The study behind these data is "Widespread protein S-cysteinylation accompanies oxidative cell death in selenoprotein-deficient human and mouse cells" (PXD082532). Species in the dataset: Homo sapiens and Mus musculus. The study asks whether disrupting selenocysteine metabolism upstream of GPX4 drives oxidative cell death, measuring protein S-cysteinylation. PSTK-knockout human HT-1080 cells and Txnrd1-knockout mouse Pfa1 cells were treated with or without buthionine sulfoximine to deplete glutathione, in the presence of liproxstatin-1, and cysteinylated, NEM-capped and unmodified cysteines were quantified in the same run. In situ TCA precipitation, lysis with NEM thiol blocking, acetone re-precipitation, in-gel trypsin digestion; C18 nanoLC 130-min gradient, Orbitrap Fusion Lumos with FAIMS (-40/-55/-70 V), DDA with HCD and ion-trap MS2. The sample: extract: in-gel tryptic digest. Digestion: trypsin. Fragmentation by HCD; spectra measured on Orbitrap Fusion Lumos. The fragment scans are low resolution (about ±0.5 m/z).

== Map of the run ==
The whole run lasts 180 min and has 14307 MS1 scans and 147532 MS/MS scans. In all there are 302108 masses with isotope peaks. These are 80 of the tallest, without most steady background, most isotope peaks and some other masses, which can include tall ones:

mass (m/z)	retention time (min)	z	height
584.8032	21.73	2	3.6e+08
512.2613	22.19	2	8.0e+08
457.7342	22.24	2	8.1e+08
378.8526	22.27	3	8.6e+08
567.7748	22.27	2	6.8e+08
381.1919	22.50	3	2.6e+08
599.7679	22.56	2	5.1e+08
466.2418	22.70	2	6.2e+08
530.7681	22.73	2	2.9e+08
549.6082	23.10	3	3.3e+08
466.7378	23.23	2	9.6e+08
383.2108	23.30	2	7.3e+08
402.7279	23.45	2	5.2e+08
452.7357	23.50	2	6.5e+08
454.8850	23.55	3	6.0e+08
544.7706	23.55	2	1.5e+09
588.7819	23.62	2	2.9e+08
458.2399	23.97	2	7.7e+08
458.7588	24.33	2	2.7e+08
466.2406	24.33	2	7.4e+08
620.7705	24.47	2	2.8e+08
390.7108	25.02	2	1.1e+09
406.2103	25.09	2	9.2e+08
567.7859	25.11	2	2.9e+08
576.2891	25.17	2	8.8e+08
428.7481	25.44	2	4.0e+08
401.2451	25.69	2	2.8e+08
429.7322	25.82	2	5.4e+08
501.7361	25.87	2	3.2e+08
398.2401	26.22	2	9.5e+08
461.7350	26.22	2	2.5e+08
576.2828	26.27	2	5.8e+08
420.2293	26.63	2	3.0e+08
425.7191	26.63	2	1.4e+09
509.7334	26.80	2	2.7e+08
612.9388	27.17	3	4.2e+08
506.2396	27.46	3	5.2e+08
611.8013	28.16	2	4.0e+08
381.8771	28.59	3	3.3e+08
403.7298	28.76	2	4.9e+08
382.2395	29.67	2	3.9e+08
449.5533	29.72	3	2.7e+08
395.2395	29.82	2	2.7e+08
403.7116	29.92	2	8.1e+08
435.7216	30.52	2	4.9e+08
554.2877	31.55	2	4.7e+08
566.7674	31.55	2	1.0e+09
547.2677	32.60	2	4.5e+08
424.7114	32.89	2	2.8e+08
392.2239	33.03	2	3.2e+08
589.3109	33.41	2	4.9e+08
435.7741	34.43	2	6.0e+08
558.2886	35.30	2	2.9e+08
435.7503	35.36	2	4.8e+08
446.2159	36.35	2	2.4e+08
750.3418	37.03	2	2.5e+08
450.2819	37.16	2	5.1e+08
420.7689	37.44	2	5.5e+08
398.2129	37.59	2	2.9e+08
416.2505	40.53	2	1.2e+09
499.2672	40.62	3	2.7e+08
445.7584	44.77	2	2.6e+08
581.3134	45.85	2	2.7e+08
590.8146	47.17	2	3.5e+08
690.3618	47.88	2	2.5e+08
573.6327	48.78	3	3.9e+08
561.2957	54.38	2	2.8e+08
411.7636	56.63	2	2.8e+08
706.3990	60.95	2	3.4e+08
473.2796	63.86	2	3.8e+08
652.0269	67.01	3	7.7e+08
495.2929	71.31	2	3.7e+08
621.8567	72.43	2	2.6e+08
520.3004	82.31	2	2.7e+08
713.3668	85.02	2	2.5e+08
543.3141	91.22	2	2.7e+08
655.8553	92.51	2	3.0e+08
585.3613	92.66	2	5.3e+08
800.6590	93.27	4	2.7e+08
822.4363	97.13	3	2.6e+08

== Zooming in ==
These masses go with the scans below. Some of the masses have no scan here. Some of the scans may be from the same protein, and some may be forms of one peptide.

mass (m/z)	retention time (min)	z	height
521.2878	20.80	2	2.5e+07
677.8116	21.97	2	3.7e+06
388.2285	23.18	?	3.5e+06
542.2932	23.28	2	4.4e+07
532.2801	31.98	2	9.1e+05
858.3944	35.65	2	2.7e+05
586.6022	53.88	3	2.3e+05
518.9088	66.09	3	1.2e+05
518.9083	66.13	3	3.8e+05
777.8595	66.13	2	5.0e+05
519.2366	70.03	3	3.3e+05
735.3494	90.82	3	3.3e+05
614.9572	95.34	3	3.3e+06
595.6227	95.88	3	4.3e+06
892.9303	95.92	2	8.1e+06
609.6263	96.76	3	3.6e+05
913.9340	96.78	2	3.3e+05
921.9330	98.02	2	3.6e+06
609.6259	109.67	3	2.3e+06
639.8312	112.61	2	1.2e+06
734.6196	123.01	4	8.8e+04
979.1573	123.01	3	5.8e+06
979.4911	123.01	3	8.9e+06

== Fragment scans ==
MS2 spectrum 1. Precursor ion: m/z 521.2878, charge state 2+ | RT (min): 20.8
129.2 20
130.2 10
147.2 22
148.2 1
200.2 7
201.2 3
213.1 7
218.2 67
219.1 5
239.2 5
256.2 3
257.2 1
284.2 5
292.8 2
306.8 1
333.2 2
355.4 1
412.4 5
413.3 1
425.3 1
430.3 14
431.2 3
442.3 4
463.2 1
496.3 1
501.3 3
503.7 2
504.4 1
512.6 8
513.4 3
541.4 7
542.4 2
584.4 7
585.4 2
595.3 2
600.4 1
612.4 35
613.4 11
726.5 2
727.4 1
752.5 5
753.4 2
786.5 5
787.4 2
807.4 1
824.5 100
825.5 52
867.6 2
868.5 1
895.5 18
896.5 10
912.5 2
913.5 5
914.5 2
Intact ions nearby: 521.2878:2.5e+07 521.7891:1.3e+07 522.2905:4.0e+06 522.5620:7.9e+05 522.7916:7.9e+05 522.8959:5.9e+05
Annotation: y1 +K (147.2); y2 +A (218.2); y3 +D (333.2); y4 +P (430.3); y5 +A (501.3); y8 +GEV (786.5); b2 +VR (256.2); b4 +GE (442.3); b5 +V (541.4); b6 +A (612.4); b8 +PD (824.5); b9 +A (895.5); y1-H2O (129.2); y2-H2O (200.2); b2-NH3 (239.2); a6 (584.4); a9 (867.6); prec-H2O++ (512.6); y4 isotope (431.2); b5 isotope (542.4); b6 isotope (613.4); y8 isotope (787.4); b8 isotope (825.5); b9 isotope (896.5)
Candidate: VRGEVAPDAK
Estimated confidence: near certain, 99%

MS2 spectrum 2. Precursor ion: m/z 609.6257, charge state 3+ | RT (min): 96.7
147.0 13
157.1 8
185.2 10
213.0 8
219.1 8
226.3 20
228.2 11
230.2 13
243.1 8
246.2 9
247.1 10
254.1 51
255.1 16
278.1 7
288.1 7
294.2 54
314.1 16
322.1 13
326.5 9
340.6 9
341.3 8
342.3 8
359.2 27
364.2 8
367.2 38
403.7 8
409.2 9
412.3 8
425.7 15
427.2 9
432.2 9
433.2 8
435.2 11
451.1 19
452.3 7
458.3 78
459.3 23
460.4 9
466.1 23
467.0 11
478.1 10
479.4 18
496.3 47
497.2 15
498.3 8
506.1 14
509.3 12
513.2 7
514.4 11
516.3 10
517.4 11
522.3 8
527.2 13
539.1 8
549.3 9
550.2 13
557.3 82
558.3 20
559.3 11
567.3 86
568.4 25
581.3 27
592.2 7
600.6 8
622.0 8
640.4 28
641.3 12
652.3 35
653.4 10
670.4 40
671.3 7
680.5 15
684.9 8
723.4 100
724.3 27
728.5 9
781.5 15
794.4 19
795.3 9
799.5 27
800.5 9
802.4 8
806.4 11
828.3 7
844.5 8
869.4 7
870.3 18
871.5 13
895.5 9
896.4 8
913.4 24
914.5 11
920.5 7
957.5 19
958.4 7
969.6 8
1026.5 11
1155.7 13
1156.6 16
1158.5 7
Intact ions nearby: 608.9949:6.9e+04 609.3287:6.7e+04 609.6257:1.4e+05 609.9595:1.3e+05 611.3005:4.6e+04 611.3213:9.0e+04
Annotation: y1 +K (147.0); y2 +F (294.2); y3 +D (409.2); y4 +G (466.1); y5 +D (581.3); y6 +A (652.3); y7 +A (723.4); y8 +M(+15.99) (870.3); y9++ +Y (517.4); y15++ (844.5); b2 +(+26.02)-LN (254.1); b3 +L (367.2); b4 +E (496.3); b5 +A (567.3); b7 +IN (794.4); b8 +Y (957.5); b8++ (479.4); b5-H2O (549.3); b5-NH3 (550.2); b10-NH3 (1158.5); b4 isotope (497.2); b5 isotope (568.4); y6 isotope (653.4); y7 isotope (724.3); b7 isotope (795.3); y8 isotope (871.5); b8 isotope (958.4)
Candidate: (+26.02)-LNLEAINYM(+15.99)AADGDFK
Estimated confidence: very likely, 90%

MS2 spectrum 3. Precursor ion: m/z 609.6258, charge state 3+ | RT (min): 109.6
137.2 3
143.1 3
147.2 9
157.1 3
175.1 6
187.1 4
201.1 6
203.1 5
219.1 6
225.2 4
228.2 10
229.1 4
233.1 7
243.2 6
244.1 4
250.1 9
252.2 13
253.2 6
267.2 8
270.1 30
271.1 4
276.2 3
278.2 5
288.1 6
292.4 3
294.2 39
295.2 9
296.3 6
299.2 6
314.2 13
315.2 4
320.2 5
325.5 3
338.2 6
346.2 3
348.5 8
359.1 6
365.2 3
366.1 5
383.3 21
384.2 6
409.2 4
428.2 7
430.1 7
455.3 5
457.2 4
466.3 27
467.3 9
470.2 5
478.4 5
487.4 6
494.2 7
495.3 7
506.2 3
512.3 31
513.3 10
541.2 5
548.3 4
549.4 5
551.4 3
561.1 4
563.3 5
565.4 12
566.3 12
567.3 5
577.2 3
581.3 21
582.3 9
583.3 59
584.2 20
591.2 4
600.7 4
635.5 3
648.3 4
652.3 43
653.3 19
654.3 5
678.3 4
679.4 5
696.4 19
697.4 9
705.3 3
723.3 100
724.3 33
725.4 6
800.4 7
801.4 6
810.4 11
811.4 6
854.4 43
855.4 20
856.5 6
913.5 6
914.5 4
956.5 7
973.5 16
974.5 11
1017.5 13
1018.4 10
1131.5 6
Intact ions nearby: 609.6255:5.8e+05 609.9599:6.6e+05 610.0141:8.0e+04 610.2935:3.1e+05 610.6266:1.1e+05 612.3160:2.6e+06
Same precursor as scan 2, but 13 min later. A modification may sit on another residue here, which would move the fragments between the two sites. Shared peaks include that scan's y1, y2, y3, y4, y5, y6 and y7.
Annotation: y1 +K (147.2); y2 +F (294.2); y3 +D (409.2); y4 +G (466.3); y5 +D (581.3); y6 +A (652.3); y7 +A (723.3); y8 +M (854.4); y9 +Y (1017.5); y10 +N (1131.5); b2 +(+42.01)-LN (270.1); b3 +L (383.3); b4 +E (512.3); b5 +A (583.3); b6 +I (696.4); b7 +N (810.4); b8 +Y (973.5); y2-H2O (276.2); y5-H2O (563.3); y7-H2O (705.3); b2-H2O (252.2); b3-H2O (365.2); b4-H2O (494.2); b4-NH3 (495.3); b5-H2O (565.4); b6-NH3 (679.4); y10++ or b5-NH3 (566.3); b3 isotope (384.2); y4 isotope (467.3); b4 isotope (513.3); y5 isotope (582.3); b5 isotope (584.2); y6 isotope (653.3); b6 isotope (697.4); y7 isotope (724.3); b7 isotope (811.4); y8 isotope (855.4); b8 isotope (974.5); y9 isotope (1018.4)
Candidate: (+42.01)-LNLEAINYMAADGDFK
Estimated confidence: toss-up, 55%

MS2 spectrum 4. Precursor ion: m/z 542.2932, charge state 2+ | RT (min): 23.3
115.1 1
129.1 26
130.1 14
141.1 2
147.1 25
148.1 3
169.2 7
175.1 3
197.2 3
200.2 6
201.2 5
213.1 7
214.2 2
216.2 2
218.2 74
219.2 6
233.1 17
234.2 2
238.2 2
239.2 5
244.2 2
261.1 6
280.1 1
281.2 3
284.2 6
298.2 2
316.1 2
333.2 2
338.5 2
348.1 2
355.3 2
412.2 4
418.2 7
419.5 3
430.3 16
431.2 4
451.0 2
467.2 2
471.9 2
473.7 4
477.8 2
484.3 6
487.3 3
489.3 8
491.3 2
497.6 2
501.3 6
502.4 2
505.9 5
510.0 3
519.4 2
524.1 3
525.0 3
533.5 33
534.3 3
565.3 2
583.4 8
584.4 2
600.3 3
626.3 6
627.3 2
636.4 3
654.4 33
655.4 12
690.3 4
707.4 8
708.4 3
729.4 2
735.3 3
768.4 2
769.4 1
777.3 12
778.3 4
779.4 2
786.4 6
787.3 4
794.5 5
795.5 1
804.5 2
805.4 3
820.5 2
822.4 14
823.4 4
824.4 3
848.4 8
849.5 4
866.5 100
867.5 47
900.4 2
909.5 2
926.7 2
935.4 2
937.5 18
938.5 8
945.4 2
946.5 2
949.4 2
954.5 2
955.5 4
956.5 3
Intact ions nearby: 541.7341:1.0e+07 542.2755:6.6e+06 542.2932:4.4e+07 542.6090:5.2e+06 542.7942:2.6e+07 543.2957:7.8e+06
Against scan 1, the neutral mass is about 42.01 Da heavier. The peaks in common include scan 1's y1, y2, y3, y4, y5 and y8. Moved by the same mass: scan 1's b5 to 583.4, b6 to 654.4, b8 to 866.5, b9 to 937.5.
Annotation: y1 +K (147.1); y2 +A (218.2); y3 +D (333.2); y4 +P (430.3); y5 +A (501.3); y6 +V (600.3); y7 +E (729.4); y8 +G (786.4); b5 (583.4); b6 +A (654.4); b8 +PD (866.5); b9 +A (937.5); y1-H2O (129.1); y2-H2O (200.2); y4-H2O (412.2); y8-H2O (768.4); b2-NH3 (281.2); b4-NH3 (467.2); b6-H2O (636.4); b8-H2O (848.4); prec-H2O++ (533.5); y4 isotope (431.2); y5 isotope (502.4); b5 isotope (584.4); b6 isotope (655.4); b8 isotope (867.5); b9 isotope (938.5)
Candidate: (+42.01)-VRGEVAPDAK
Estimated confidence: very likely, 85%

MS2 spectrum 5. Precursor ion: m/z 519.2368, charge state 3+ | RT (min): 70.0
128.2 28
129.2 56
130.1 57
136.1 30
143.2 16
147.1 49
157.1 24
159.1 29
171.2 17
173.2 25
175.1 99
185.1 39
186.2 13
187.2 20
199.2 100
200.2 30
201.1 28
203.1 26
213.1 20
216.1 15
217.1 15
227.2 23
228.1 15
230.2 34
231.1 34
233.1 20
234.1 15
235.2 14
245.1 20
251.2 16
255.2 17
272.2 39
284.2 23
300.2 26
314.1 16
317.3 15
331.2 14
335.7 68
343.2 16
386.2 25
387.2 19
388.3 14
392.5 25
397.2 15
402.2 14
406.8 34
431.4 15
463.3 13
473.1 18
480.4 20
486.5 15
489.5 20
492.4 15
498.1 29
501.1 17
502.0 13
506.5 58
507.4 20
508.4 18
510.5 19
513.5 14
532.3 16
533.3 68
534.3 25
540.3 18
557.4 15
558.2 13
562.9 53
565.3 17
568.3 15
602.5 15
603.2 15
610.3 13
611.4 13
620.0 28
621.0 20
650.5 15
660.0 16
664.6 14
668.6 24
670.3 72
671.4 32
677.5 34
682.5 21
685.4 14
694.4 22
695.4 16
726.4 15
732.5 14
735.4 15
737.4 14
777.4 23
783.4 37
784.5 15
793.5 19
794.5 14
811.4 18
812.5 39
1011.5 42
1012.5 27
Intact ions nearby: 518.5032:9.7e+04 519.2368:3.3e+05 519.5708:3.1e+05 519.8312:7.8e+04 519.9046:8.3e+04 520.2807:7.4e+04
Annotation: y1 +R (175.1); y2 +P (272.2); y3 +N (386.2); y4 +F (533.3); y5 +H (670.3); y5++ (335.7); y6 +L (783.4); y6++ (392.5); y7 +C(+125.05) (1011.5); y7++ (506.5); y8++ +L (562.9); y9++ +N (620.0); y10++ +N(+0.98) (677.5); b2 +DS (203.1); y1-H2O (157.1); y2-NH3 (255.2); y4 isotope (534.3); y5 isotope (671.4); y6 isotope (784.5); y7 isotope (1012.5)
Candidate: DSN(+0.98)NLC(+125.05)LHFNPR
Estimated confidence: toss-up, 50%
Other possibilities: DSNN(+0.98)LC(+125.05)LHFNPR (toss-up, 45%)
Same sequence; the site is what is uncertain.

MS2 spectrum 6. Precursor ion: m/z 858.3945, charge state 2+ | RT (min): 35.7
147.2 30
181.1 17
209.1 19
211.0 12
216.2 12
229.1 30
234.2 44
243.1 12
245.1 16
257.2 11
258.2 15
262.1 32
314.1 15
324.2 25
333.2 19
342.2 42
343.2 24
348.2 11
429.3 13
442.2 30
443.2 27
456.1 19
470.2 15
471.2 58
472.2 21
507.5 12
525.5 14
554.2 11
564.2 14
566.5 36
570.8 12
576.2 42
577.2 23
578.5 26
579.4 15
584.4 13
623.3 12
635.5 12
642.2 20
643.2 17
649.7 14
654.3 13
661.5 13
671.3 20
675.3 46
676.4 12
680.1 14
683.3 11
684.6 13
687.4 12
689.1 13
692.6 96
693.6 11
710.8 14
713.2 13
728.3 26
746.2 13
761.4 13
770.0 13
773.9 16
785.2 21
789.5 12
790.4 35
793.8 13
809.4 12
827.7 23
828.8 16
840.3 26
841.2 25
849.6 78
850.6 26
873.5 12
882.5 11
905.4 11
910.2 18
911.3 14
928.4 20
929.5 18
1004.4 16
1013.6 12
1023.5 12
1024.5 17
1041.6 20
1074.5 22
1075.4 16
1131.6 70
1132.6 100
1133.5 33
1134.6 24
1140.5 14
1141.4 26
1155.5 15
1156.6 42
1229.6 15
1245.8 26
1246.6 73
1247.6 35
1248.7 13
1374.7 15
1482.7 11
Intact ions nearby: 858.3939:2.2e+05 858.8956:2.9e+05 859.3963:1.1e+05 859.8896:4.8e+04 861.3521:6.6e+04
Annotation: y1 +K (147.2); y3 +NS (348.2); y4 +C(+125.05) (576.2); y5 +V (675.3); y9 (1074.5); y11 +GD (1246.6); y12++ +H (692.6); b2 +FN (262.1); b3 +A (333.2); b4 +H (470.2); b6 +GD (642.2); b9 +ANT (928.4); b10 +I (1041.6); b11 +V (1140.5); b13 +C(+125.05)N (1482.7); y2-H2O (216.2); b2-NH3 (245.1); b8-H2O (809.4); b10-H2O (1023.5); b10-NH3 (1024.5); a4 (442.2); y2 or a2 (234.2); prec-H2O++ (849.6); y5 isotope (676.4); y9 isotope (1075.4); y11 isotope (1247.6)
Candidate: FNAHGDANTIVC(+125.05)NSK
Estimated confidence: near certain, 99%

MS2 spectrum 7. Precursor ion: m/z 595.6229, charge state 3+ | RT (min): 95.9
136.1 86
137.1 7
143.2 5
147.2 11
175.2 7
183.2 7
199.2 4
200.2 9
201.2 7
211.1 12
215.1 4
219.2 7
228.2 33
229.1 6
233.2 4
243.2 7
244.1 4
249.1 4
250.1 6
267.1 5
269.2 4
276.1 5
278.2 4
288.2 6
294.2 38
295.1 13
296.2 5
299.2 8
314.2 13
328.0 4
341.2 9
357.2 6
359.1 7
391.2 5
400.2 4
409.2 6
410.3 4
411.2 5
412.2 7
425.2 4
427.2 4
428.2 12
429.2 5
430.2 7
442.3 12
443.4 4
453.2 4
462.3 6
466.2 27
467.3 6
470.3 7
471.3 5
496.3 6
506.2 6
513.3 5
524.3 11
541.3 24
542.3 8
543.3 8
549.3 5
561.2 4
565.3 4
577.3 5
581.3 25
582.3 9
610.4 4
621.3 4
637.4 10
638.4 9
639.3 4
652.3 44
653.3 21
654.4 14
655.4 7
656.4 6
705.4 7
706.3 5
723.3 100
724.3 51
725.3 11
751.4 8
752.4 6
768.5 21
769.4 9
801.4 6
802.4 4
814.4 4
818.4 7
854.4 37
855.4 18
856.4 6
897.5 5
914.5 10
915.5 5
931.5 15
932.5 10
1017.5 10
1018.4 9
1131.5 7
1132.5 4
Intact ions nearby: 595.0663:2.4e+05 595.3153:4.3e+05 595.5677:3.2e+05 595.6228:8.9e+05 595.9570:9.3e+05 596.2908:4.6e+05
Compared with scan 2, the neutral mass is about 42.01 Da lighter. The peaks in common include that scan's y1, y2, y3, y4, y5, y6 and y7.
Annotation: y1 +K (147.2); y2 +F (294.2); y3 +D (409.2); y4 +G (466.2); y5 +D (581.3); y6 +A (652.3); y7 +A (723.3); y8 +M (854.4); y9 +Y (1017.5); y10 +N (1131.5); b2 +LN (228.2); b3 +L (341.2); b4 +E (470.3); b5 +A (541.3); b7 +IN (768.5); b8 +Y (931.5); y3-H2O (391.2); y7-H2O (705.4); b2-NH3 (211.1); b4-NH3 (453.2); b5-NH3 (524.3); b6-NH3 (637.4); b7-NH3 (751.4); b8-NH3 (914.5); a2 (200.2); a4 (442.3); Imm-Y (136.1); y4 isotope (467.3); b5 isotope (542.3); y5 isotope (582.3); y6 isotope (653.3); y7 isotope (724.3); b7 isotope (769.4); y8 isotope (855.4); b8-NH3 isotope (915.5); b8 isotope (932.5); y10 isotope (1132.5)
Candidate: LNLEAINYMAADGDFK
Estimated confidence: near certain, 99%

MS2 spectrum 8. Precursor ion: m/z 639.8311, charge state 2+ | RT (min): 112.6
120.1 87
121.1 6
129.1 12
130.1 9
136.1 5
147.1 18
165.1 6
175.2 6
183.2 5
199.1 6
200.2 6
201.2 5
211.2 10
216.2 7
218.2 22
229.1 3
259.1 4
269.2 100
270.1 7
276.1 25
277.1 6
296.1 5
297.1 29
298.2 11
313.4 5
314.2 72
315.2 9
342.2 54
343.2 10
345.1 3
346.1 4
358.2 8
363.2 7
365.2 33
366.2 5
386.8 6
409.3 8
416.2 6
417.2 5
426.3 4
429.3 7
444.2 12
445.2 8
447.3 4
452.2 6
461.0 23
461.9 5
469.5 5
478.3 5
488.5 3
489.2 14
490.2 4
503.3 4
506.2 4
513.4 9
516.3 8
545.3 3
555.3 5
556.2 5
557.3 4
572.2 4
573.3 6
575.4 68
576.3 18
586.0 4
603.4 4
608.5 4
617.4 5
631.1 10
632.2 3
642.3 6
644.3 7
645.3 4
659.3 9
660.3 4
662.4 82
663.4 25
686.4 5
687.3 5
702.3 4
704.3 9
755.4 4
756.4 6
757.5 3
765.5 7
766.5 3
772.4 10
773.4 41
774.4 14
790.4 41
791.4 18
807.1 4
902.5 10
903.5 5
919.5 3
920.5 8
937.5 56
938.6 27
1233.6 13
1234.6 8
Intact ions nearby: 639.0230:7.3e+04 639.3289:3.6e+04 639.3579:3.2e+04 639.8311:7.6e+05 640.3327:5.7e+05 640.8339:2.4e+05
Annotation: y1 +K (147.1); y2 +A (218.2); y3 +F (365.2); y4 +L (478.3); y5 +P (575.4); y6 +S (662.4); y7 +Q (790.4); y8 +F (937.5); b2 +C(+125.05)L (342.2); b3 +F (489.2); b4 +Q (617.4); b5 +S (704.3); y1-H2O (129.1); y6-H2O (644.3); y7-H2O (772.4); y8-H2O (919.5); y8-NH3 (920.5); b5-H2O (686.4); a2 (314.2); prec-H2O++ (631.1); Imm-F (120.1); y3 isotope (366.2); b3 isotope (490.2); y5 isotope (576.3); y6 isotope (663.4); y7 isotope (791.4); y8 isotope (938.6)
Candidate: C(+125.05)LFQSPLFAK
Estimated confidence: near certain, 99%

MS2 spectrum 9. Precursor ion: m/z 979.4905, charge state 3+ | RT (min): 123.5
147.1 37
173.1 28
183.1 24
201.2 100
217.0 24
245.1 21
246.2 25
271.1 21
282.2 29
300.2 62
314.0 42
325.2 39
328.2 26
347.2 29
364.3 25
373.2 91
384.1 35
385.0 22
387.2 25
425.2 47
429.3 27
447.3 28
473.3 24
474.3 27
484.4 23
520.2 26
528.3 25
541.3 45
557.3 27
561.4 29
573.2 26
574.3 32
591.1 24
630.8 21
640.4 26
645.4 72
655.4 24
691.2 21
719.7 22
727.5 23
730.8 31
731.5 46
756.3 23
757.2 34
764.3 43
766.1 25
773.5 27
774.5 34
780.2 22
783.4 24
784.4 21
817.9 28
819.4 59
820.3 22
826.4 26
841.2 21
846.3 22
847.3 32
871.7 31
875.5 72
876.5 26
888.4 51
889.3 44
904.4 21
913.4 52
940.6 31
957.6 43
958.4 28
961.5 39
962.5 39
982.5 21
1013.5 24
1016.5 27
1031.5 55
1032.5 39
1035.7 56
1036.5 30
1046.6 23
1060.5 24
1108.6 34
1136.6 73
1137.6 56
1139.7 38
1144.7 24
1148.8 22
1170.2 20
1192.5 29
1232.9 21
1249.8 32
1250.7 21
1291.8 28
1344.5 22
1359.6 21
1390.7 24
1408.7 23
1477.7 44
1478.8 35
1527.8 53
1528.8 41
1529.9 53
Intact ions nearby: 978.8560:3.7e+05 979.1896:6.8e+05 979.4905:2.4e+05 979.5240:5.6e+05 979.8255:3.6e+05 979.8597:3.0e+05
Annotation: y1 +K (147.1); y2 +V (246.2); y3 +T (347.2); y5 +NL (574.3); y6 +A (645.4); y7 +Q (773.5); y7++ (387.2); y8 +D (888.4); y9 +F (1035.7); y10 +T (1136.6); y11 +I (1249.8); y12 +C(+125.05) (1477.7); b2 +EA (201.2); b3 +V (300.2); b4 +F (447.3); b7 +PFQ (819.4); b10 +PGS (1060.5); b2-H2O (183.1); b3-H2O (282.2); a2 (173.1); b7 isotope (820.3); y9 isotope (1036.5); y10 isotope (1137.6); y11 isotope (1250.7); y12 isotope (1478.8)
Candidate: EAVFPFQPGSVAEVC(+125.05)ITFDQANLTVK at M+1
Estimated confidence: near certain, 99%

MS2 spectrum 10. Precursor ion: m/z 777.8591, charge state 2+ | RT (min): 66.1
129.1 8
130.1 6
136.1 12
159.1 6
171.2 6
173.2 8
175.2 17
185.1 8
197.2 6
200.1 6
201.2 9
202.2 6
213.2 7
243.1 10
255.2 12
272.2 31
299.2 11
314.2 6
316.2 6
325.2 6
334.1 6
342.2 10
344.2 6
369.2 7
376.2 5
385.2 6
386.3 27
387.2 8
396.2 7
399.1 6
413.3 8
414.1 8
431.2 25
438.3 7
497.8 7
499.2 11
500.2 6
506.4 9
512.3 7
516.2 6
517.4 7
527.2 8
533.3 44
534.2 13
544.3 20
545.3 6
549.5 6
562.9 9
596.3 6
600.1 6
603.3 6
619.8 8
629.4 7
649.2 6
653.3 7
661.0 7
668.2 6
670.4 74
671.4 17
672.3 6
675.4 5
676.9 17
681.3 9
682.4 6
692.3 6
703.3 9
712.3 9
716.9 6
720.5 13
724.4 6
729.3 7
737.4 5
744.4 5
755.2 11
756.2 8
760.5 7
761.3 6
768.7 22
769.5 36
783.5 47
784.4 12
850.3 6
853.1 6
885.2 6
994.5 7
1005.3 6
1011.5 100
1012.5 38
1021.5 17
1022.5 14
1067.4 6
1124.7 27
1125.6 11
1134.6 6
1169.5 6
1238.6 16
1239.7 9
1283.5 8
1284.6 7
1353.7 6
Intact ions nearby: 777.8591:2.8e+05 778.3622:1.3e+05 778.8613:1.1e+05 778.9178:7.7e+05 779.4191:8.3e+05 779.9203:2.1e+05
Annotation: y1 +R (175.2); y2 +P (272.2); y3 +N (386.3); y4 +F (533.3); y5 +H (670.4); y6 +L (783.5); y7 +C(+125.05) (1011.5); y7++ (506.4); y8 +L (1124.7); y8++ (562.9); y9 +N (1238.6); y9++ (619.8); y10++ +N (676.9); y11++ +S (720.5); b4 (431.2); b5 +L (544.3); b8 +C(+125.05)LH (1022.5); b9 +F (1169.5); b10 +N (1283.5); y2-NH3 (255.2); y3-NH3 (369.2); y5-NH3 (653.3); b2-H2O (185.1); b3-H2O (299.2); b4-H2O (413.3); b5-NH3 (527.2); b6-NH3 (755.2); a6 (744.4); prec-H2O++ (768.7); y3 isotope (387.2); y4 isotope (534.2); b5 isotope (545.3); y5 isotope (671.4); y6 isotope (784.4); y7 isotope (1012.5); y8 isotope (1125.6); y9 isotope (1239.7); b10 isotope (1284.6)
Candidate: DSNNLC(+125.05)LHFNPR
Estimated confidence: near certain, 99%

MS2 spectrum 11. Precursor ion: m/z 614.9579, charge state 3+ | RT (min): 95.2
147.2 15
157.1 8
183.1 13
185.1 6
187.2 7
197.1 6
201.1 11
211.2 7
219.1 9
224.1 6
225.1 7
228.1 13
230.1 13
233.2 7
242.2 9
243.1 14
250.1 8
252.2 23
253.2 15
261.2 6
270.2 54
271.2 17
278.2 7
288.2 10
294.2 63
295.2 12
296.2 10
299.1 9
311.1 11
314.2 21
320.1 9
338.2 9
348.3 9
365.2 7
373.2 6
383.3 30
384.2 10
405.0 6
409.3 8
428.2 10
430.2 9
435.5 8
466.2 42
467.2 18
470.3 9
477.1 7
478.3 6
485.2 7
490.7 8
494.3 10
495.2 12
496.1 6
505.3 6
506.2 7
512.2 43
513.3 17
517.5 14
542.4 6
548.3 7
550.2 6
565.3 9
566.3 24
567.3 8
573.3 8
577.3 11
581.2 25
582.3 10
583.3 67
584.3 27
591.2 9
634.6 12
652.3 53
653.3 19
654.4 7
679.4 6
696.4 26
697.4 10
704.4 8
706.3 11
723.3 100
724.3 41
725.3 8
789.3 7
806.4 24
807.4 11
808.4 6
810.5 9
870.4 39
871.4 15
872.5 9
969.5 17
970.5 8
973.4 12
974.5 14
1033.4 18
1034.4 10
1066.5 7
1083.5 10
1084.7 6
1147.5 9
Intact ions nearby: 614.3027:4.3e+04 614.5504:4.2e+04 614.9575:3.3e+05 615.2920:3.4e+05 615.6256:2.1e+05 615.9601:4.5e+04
Compared with scan 2, this peptide measures about 16.00 Da heavier. Shared peaks include scan 2's y2, y3, y4, y5, y6, y7, y8 and y9++. Moved by the same mass: that scan's b2 to 270.2, b3 to 383.3, b4 to 512.2, b5 to 583.3, b7 to 810.5.
Annotation: y1 +K (147.2); y2 +F (294.2); y3 +D (409.3); y4 +G (466.2); y5 +D (581.2); y6 +A (652.3); y7 +A (723.3); y8 +M(+15.99) (870.4); y9 +Y (1033.4); y9++ (517.5); y10 +N (1147.5); b2 +(+42.01)-LN (270.2); b3 +L (383.3); b4 +E (512.2); b5 +A (583.3); b6 +I (696.4); b7 +N (810.5); b8 +Y (973.4); y7-NH3 (706.3); b3-H2O (365.2); b4-NH3 (495.2); b5-NH3 (566.3); b6-NH3 (679.4); a2 (242.2); b5-H2O or y10-H2O++ (565.3); b3 isotope (384.2); y4 isotope (467.2); b4 isotope (513.3); b5-NH3 isotope (567.3); y5 isotope (582.3); b5 isotope (584.3); y6 isotope (653.3); b6 isotope (697.4); y7 isotope (724.3); y8 isotope (871.4); y9 isotope (1034.4)
Candidate: (+42.01)-LNLEAINYM(+15.99)AADGDFK
Estimated confidence: toss-up, 55%

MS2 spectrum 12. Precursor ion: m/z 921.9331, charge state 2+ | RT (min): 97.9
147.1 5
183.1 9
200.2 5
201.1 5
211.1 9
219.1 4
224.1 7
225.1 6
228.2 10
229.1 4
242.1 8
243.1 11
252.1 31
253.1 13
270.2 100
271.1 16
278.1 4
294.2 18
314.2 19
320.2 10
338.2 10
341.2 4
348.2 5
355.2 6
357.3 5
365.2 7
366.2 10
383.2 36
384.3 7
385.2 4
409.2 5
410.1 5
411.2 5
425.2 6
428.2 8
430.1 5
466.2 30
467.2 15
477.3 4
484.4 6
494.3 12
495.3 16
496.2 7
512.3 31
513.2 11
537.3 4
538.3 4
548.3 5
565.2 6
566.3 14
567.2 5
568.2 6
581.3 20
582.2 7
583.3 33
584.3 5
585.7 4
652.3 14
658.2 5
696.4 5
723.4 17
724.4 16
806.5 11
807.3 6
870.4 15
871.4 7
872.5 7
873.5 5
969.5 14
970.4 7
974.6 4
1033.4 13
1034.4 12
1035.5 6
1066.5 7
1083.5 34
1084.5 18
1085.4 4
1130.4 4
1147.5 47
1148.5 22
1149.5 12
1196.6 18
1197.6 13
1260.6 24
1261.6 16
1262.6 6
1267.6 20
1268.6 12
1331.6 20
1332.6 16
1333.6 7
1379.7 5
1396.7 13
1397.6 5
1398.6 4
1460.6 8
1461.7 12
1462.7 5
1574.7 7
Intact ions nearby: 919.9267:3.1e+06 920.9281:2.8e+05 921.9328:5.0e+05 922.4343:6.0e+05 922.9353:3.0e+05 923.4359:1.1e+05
Annotation: y1 +K (147.1); y2 +F (294.2); y3 +D (409.2); y4 +G (466.2); y5 +D (581.3); y6 +A (652.3); y7 +A (723.4); y8 +M(+15.99) (870.4); y9 +Y (1033.4); y10 +N (1147.5); y11 +I (1260.6); y12 +A (1331.6); y13 +E (1460.6); b2 +(+42.01)-LN (270.2); b3 +L (383.2); b4 +E (512.3); b5 +A (583.3); b6 +I (696.4); b11 (1262.6); y10-NH3 (1130.4); b2-H2O (252.1); b3-H2O (365.2); b3-NH3 (366.2); b4-H2O (494.3); b4-NH3 (495.3); b5-NH3 (566.3); a2 (242.1); a3 (355.2); a4 (484.4); b3 isotope (384.3); b4-NH3 isotope (496.2); b4 isotope (513.2); b5-NH3 isotope (567.2); y5 isotope (582.2); b5 isotope (584.3); y8 isotope (871.4); y10 isotope (1148.5); y11 isotope (1261.6); y12 isotope (1332.6)
Candidate: (+42.01)-LNLEAINYM(+15.99)AADGDFK
Estimated confidence: toss-up, 40%

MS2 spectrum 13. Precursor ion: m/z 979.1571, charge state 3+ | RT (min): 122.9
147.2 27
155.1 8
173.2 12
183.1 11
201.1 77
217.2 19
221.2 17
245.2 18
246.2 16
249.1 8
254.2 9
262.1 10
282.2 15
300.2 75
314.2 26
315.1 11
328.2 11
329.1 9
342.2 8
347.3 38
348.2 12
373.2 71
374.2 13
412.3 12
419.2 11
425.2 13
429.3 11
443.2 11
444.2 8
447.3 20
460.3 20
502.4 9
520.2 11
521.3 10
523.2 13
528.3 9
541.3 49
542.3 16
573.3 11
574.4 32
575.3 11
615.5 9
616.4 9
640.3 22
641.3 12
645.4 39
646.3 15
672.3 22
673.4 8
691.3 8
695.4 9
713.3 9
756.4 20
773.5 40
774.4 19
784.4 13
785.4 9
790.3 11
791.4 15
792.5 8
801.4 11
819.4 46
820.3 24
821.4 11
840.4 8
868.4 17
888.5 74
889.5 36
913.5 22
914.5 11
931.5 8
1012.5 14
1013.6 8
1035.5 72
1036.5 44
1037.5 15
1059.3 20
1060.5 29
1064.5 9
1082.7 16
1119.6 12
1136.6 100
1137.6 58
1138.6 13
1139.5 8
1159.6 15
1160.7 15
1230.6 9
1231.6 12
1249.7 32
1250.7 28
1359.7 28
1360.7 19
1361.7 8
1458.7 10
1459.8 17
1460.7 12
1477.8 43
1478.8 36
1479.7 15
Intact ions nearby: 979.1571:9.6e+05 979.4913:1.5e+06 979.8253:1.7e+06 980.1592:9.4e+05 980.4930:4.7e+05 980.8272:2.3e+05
Annotation: y1 +K (147.2); y2 +V (246.2); y3 +T (347.3); y4 +L (460.3); y5 +N (574.4); y6 +A (645.4); y7 +Q (773.5); y8 +D (888.5); y9 +F (1035.5); y10 +T (1136.6); y11 +I (1249.7); y12 +C(+125.05) (1477.8); y19++ (1059.3); b2 +EA (201.1); b3 +V (300.2); b4 +F (447.3); b6 +PF (691.3); b7 +Q (819.4); b10 +PGS (1060.5); b11 +V (1159.6); b12 +A (1230.6); b13 +E (1359.7); b14 +V (1458.7); y7-NH3 (756.4); y11-H2O (1231.6); y12-H2O (1459.8); b2-H2O (183.1); b3-H2O (282.2); b7-H2O (801.4); a2 (173.2); a4 (419.2); a7 (791.4); y5 isotope (575.3); y6 isotope (646.3); y7 isotope (774.4); b7 isotope (820.3); y8 isotope (889.5); y9 isotope (1036.5); y10 isotope (1137.6); y11 isotope (1250.7); b13 isotope (1360.7); y12 isotope (1478.8)
Candidate: EAVFPFQPGSVAEVC(+125.05)ITFDQANLTVK
Estimated confidence: near certain, 99%

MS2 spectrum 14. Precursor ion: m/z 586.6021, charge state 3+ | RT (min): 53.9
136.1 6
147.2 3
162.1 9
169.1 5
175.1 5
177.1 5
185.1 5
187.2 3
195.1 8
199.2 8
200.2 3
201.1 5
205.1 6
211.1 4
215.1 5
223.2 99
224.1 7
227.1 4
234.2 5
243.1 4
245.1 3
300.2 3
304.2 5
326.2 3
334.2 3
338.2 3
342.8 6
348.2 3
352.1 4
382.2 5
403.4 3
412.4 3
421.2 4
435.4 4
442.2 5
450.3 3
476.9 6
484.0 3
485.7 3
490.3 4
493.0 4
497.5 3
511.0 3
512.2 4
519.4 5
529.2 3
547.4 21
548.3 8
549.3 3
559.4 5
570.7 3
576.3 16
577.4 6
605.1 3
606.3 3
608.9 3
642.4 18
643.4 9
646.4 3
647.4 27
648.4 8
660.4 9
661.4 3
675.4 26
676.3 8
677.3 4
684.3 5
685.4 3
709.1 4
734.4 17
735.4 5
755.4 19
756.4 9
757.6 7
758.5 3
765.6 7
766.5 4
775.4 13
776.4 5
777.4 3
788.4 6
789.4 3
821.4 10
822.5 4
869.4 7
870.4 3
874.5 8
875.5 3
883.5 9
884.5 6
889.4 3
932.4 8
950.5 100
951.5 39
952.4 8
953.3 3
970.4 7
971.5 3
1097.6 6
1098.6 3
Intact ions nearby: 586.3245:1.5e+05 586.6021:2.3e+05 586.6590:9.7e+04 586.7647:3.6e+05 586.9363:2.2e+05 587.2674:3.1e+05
Compared with scan 6, this peptide measures about 42.01 Da heavier. Recurring here: that scan's y1, y3, y4 and y5. Moved by the same mass: that scan's b2 to 304.2, b4 to 512.2, b6 to 684.3, b9 to 970.4.
Annotation: y1 +K (147.2); y2 +S (234.2); y3 +N (348.2); y4 +C(+125.05) (576.3); y5 +V (675.4); y6 +I (788.4); y7 +T (889.4); b2 +(+42.01)-FN (304.2); b4 +AH (512.2); b6 +GD (684.3); b7 +A (755.4); b8 +N (869.4); b9 +T (970.4); a1 (162.1); y4 isotope (577.4); y5 isotope (676.3); b6 isotope (685.4); b7 isotope (756.4); y6 isotope (789.4); b8 isotope (870.4); b9 isotope (971.5)
Candidate: (+42.01)-FNAHGDANTIVC(+125.05)NSK
Estimated confidence: very likely, 85%

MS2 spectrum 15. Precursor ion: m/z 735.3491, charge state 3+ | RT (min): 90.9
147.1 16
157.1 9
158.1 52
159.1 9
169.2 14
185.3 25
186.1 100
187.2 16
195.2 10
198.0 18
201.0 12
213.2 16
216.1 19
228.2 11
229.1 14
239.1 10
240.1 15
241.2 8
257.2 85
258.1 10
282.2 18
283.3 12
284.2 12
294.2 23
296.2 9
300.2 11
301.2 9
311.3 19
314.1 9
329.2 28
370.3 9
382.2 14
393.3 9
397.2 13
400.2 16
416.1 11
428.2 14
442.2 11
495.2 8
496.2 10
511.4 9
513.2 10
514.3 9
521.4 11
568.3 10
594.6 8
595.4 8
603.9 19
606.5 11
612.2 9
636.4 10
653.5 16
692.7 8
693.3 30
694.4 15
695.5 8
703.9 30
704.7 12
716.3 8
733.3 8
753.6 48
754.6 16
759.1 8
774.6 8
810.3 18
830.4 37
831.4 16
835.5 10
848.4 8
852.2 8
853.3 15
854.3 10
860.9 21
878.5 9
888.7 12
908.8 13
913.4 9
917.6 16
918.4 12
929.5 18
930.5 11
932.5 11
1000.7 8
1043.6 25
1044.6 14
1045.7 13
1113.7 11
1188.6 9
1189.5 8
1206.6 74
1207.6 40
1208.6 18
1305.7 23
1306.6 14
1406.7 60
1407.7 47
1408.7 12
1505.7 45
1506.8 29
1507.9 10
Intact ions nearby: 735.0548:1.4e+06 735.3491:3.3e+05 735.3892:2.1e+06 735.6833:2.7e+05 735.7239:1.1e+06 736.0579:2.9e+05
Annotation: y1 +K (147.1); y2 +F (294.2); y3 +V (393.3); y4++ +C(+125.05) (311.3); y6 +DV (835.5); y9 +SHE (1188.6); y9++ (594.6); y11++ +LY (733.3); y16++ (932.5); b5 (428.2); a3 (198.0); b10 or y14++ (853.3); y9 isotope (1189.5)
Candidate: AGPDSAGIALYSHEDVC(+125.05)VFK
Estimated confidence: very likely, 90%

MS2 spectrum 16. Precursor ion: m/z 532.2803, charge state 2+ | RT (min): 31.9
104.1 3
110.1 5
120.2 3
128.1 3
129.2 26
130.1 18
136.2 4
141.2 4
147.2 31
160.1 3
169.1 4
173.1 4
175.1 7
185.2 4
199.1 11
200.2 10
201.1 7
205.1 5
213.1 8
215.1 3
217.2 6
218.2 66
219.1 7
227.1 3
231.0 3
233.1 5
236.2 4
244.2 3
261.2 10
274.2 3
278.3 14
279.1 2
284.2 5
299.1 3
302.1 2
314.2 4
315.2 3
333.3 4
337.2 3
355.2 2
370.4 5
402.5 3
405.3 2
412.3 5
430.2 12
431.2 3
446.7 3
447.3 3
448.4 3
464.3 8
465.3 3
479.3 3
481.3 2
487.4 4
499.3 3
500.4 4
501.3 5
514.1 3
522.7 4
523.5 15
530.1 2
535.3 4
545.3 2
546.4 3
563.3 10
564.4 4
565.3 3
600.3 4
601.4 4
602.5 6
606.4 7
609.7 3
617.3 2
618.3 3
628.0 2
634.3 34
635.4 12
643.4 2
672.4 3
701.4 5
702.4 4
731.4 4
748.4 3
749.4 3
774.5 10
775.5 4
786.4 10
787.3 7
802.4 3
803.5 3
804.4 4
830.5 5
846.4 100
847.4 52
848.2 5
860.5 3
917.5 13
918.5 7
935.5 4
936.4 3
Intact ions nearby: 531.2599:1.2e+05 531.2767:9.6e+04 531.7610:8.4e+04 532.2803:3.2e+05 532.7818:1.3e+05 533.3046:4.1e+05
Annotation: none
Candidate: no confident match

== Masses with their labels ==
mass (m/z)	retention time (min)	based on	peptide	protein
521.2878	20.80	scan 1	VRGEVAPDAK	LGALS1
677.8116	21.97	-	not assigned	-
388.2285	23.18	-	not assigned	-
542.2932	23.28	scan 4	(+42.01)-VRGEVAPDAK	LGALS1
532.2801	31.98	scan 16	not assigned	-
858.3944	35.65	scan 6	FNAHGDANTIVC(+125.05)NSK	LGALS1
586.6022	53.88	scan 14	(+42.01)-FNAHGDANTIVC(+125.05)NSK	LGALS1
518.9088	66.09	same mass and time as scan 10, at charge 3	DSNNLC(+125.05)LHFNPR	LGALS1
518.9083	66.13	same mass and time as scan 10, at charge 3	DSNNLC(+125.05)LHFNPR	LGALS1
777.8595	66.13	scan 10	DSNNLC(+125.05)LHFNPR	LGALS1
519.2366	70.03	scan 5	DSN(+0.98)NLC(+125.05)LHFNPR (site uncertain)	LGALS1
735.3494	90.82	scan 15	AGPDSAGIALYSHEDVC(+125.05)VFK	CARM1
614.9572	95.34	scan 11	(+42.01)-LNLEAINYM(+15.99)AADGDFK (uncertain)	LGALS1, if the peptide is right
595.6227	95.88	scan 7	LNLEAINYMAADGDFK	LGALS1
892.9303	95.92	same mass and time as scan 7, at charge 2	LNLEAINYMAADGDFK	LGALS1
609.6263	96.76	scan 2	(+26.02)-LNLEAINYM(+15.99)AADGDFK	LGALS1
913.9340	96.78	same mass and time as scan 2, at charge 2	(+26.02)-LNLEAINYM(+15.99)AADGDFK	LGALS1
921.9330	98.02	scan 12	(+42.01)-LNLEAINYM(+15.99)AADGDFK (only a guess)	LGALS1, if the peptide is right
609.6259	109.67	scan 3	(+42.01)-LNLEAINYMAADGDFK (uncertain)	LGALS1, if the peptide is right
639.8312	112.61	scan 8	C(+125.05)LFQSPLFAK	CARM1
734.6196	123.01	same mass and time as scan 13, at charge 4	EAVFPFQPGSVAEVC(+125.05)ITFDQANLTVK	LGALS1
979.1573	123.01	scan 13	EAVFPFQPGSVAEVC(+125.05)ITFDQANLTVK	LGALS1
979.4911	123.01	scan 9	EAVFPFQPGSVAEVC(+125.05)ITFDQANLTVK at M+1	LGALS1

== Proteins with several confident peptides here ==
- Scans 1, 2, 4, 5, 6, 7, 9, 10, 13 and 14: 5 peptides of Galectin-1 (LGALS1, P09382, Homo sapiens). These scans cover residues 20-29, 38-64, 75-100 and 113-128 of its 135 residues. Scans 3, 11 and 12 may belong here too.
- Scans 8 and 15: 2 peptides of Histone-arginine methyltransferase CARM1 (CARM1, Q86X55, Homo sapiens). These scans cover residues 62-81 and 420-429 of its 608 residues.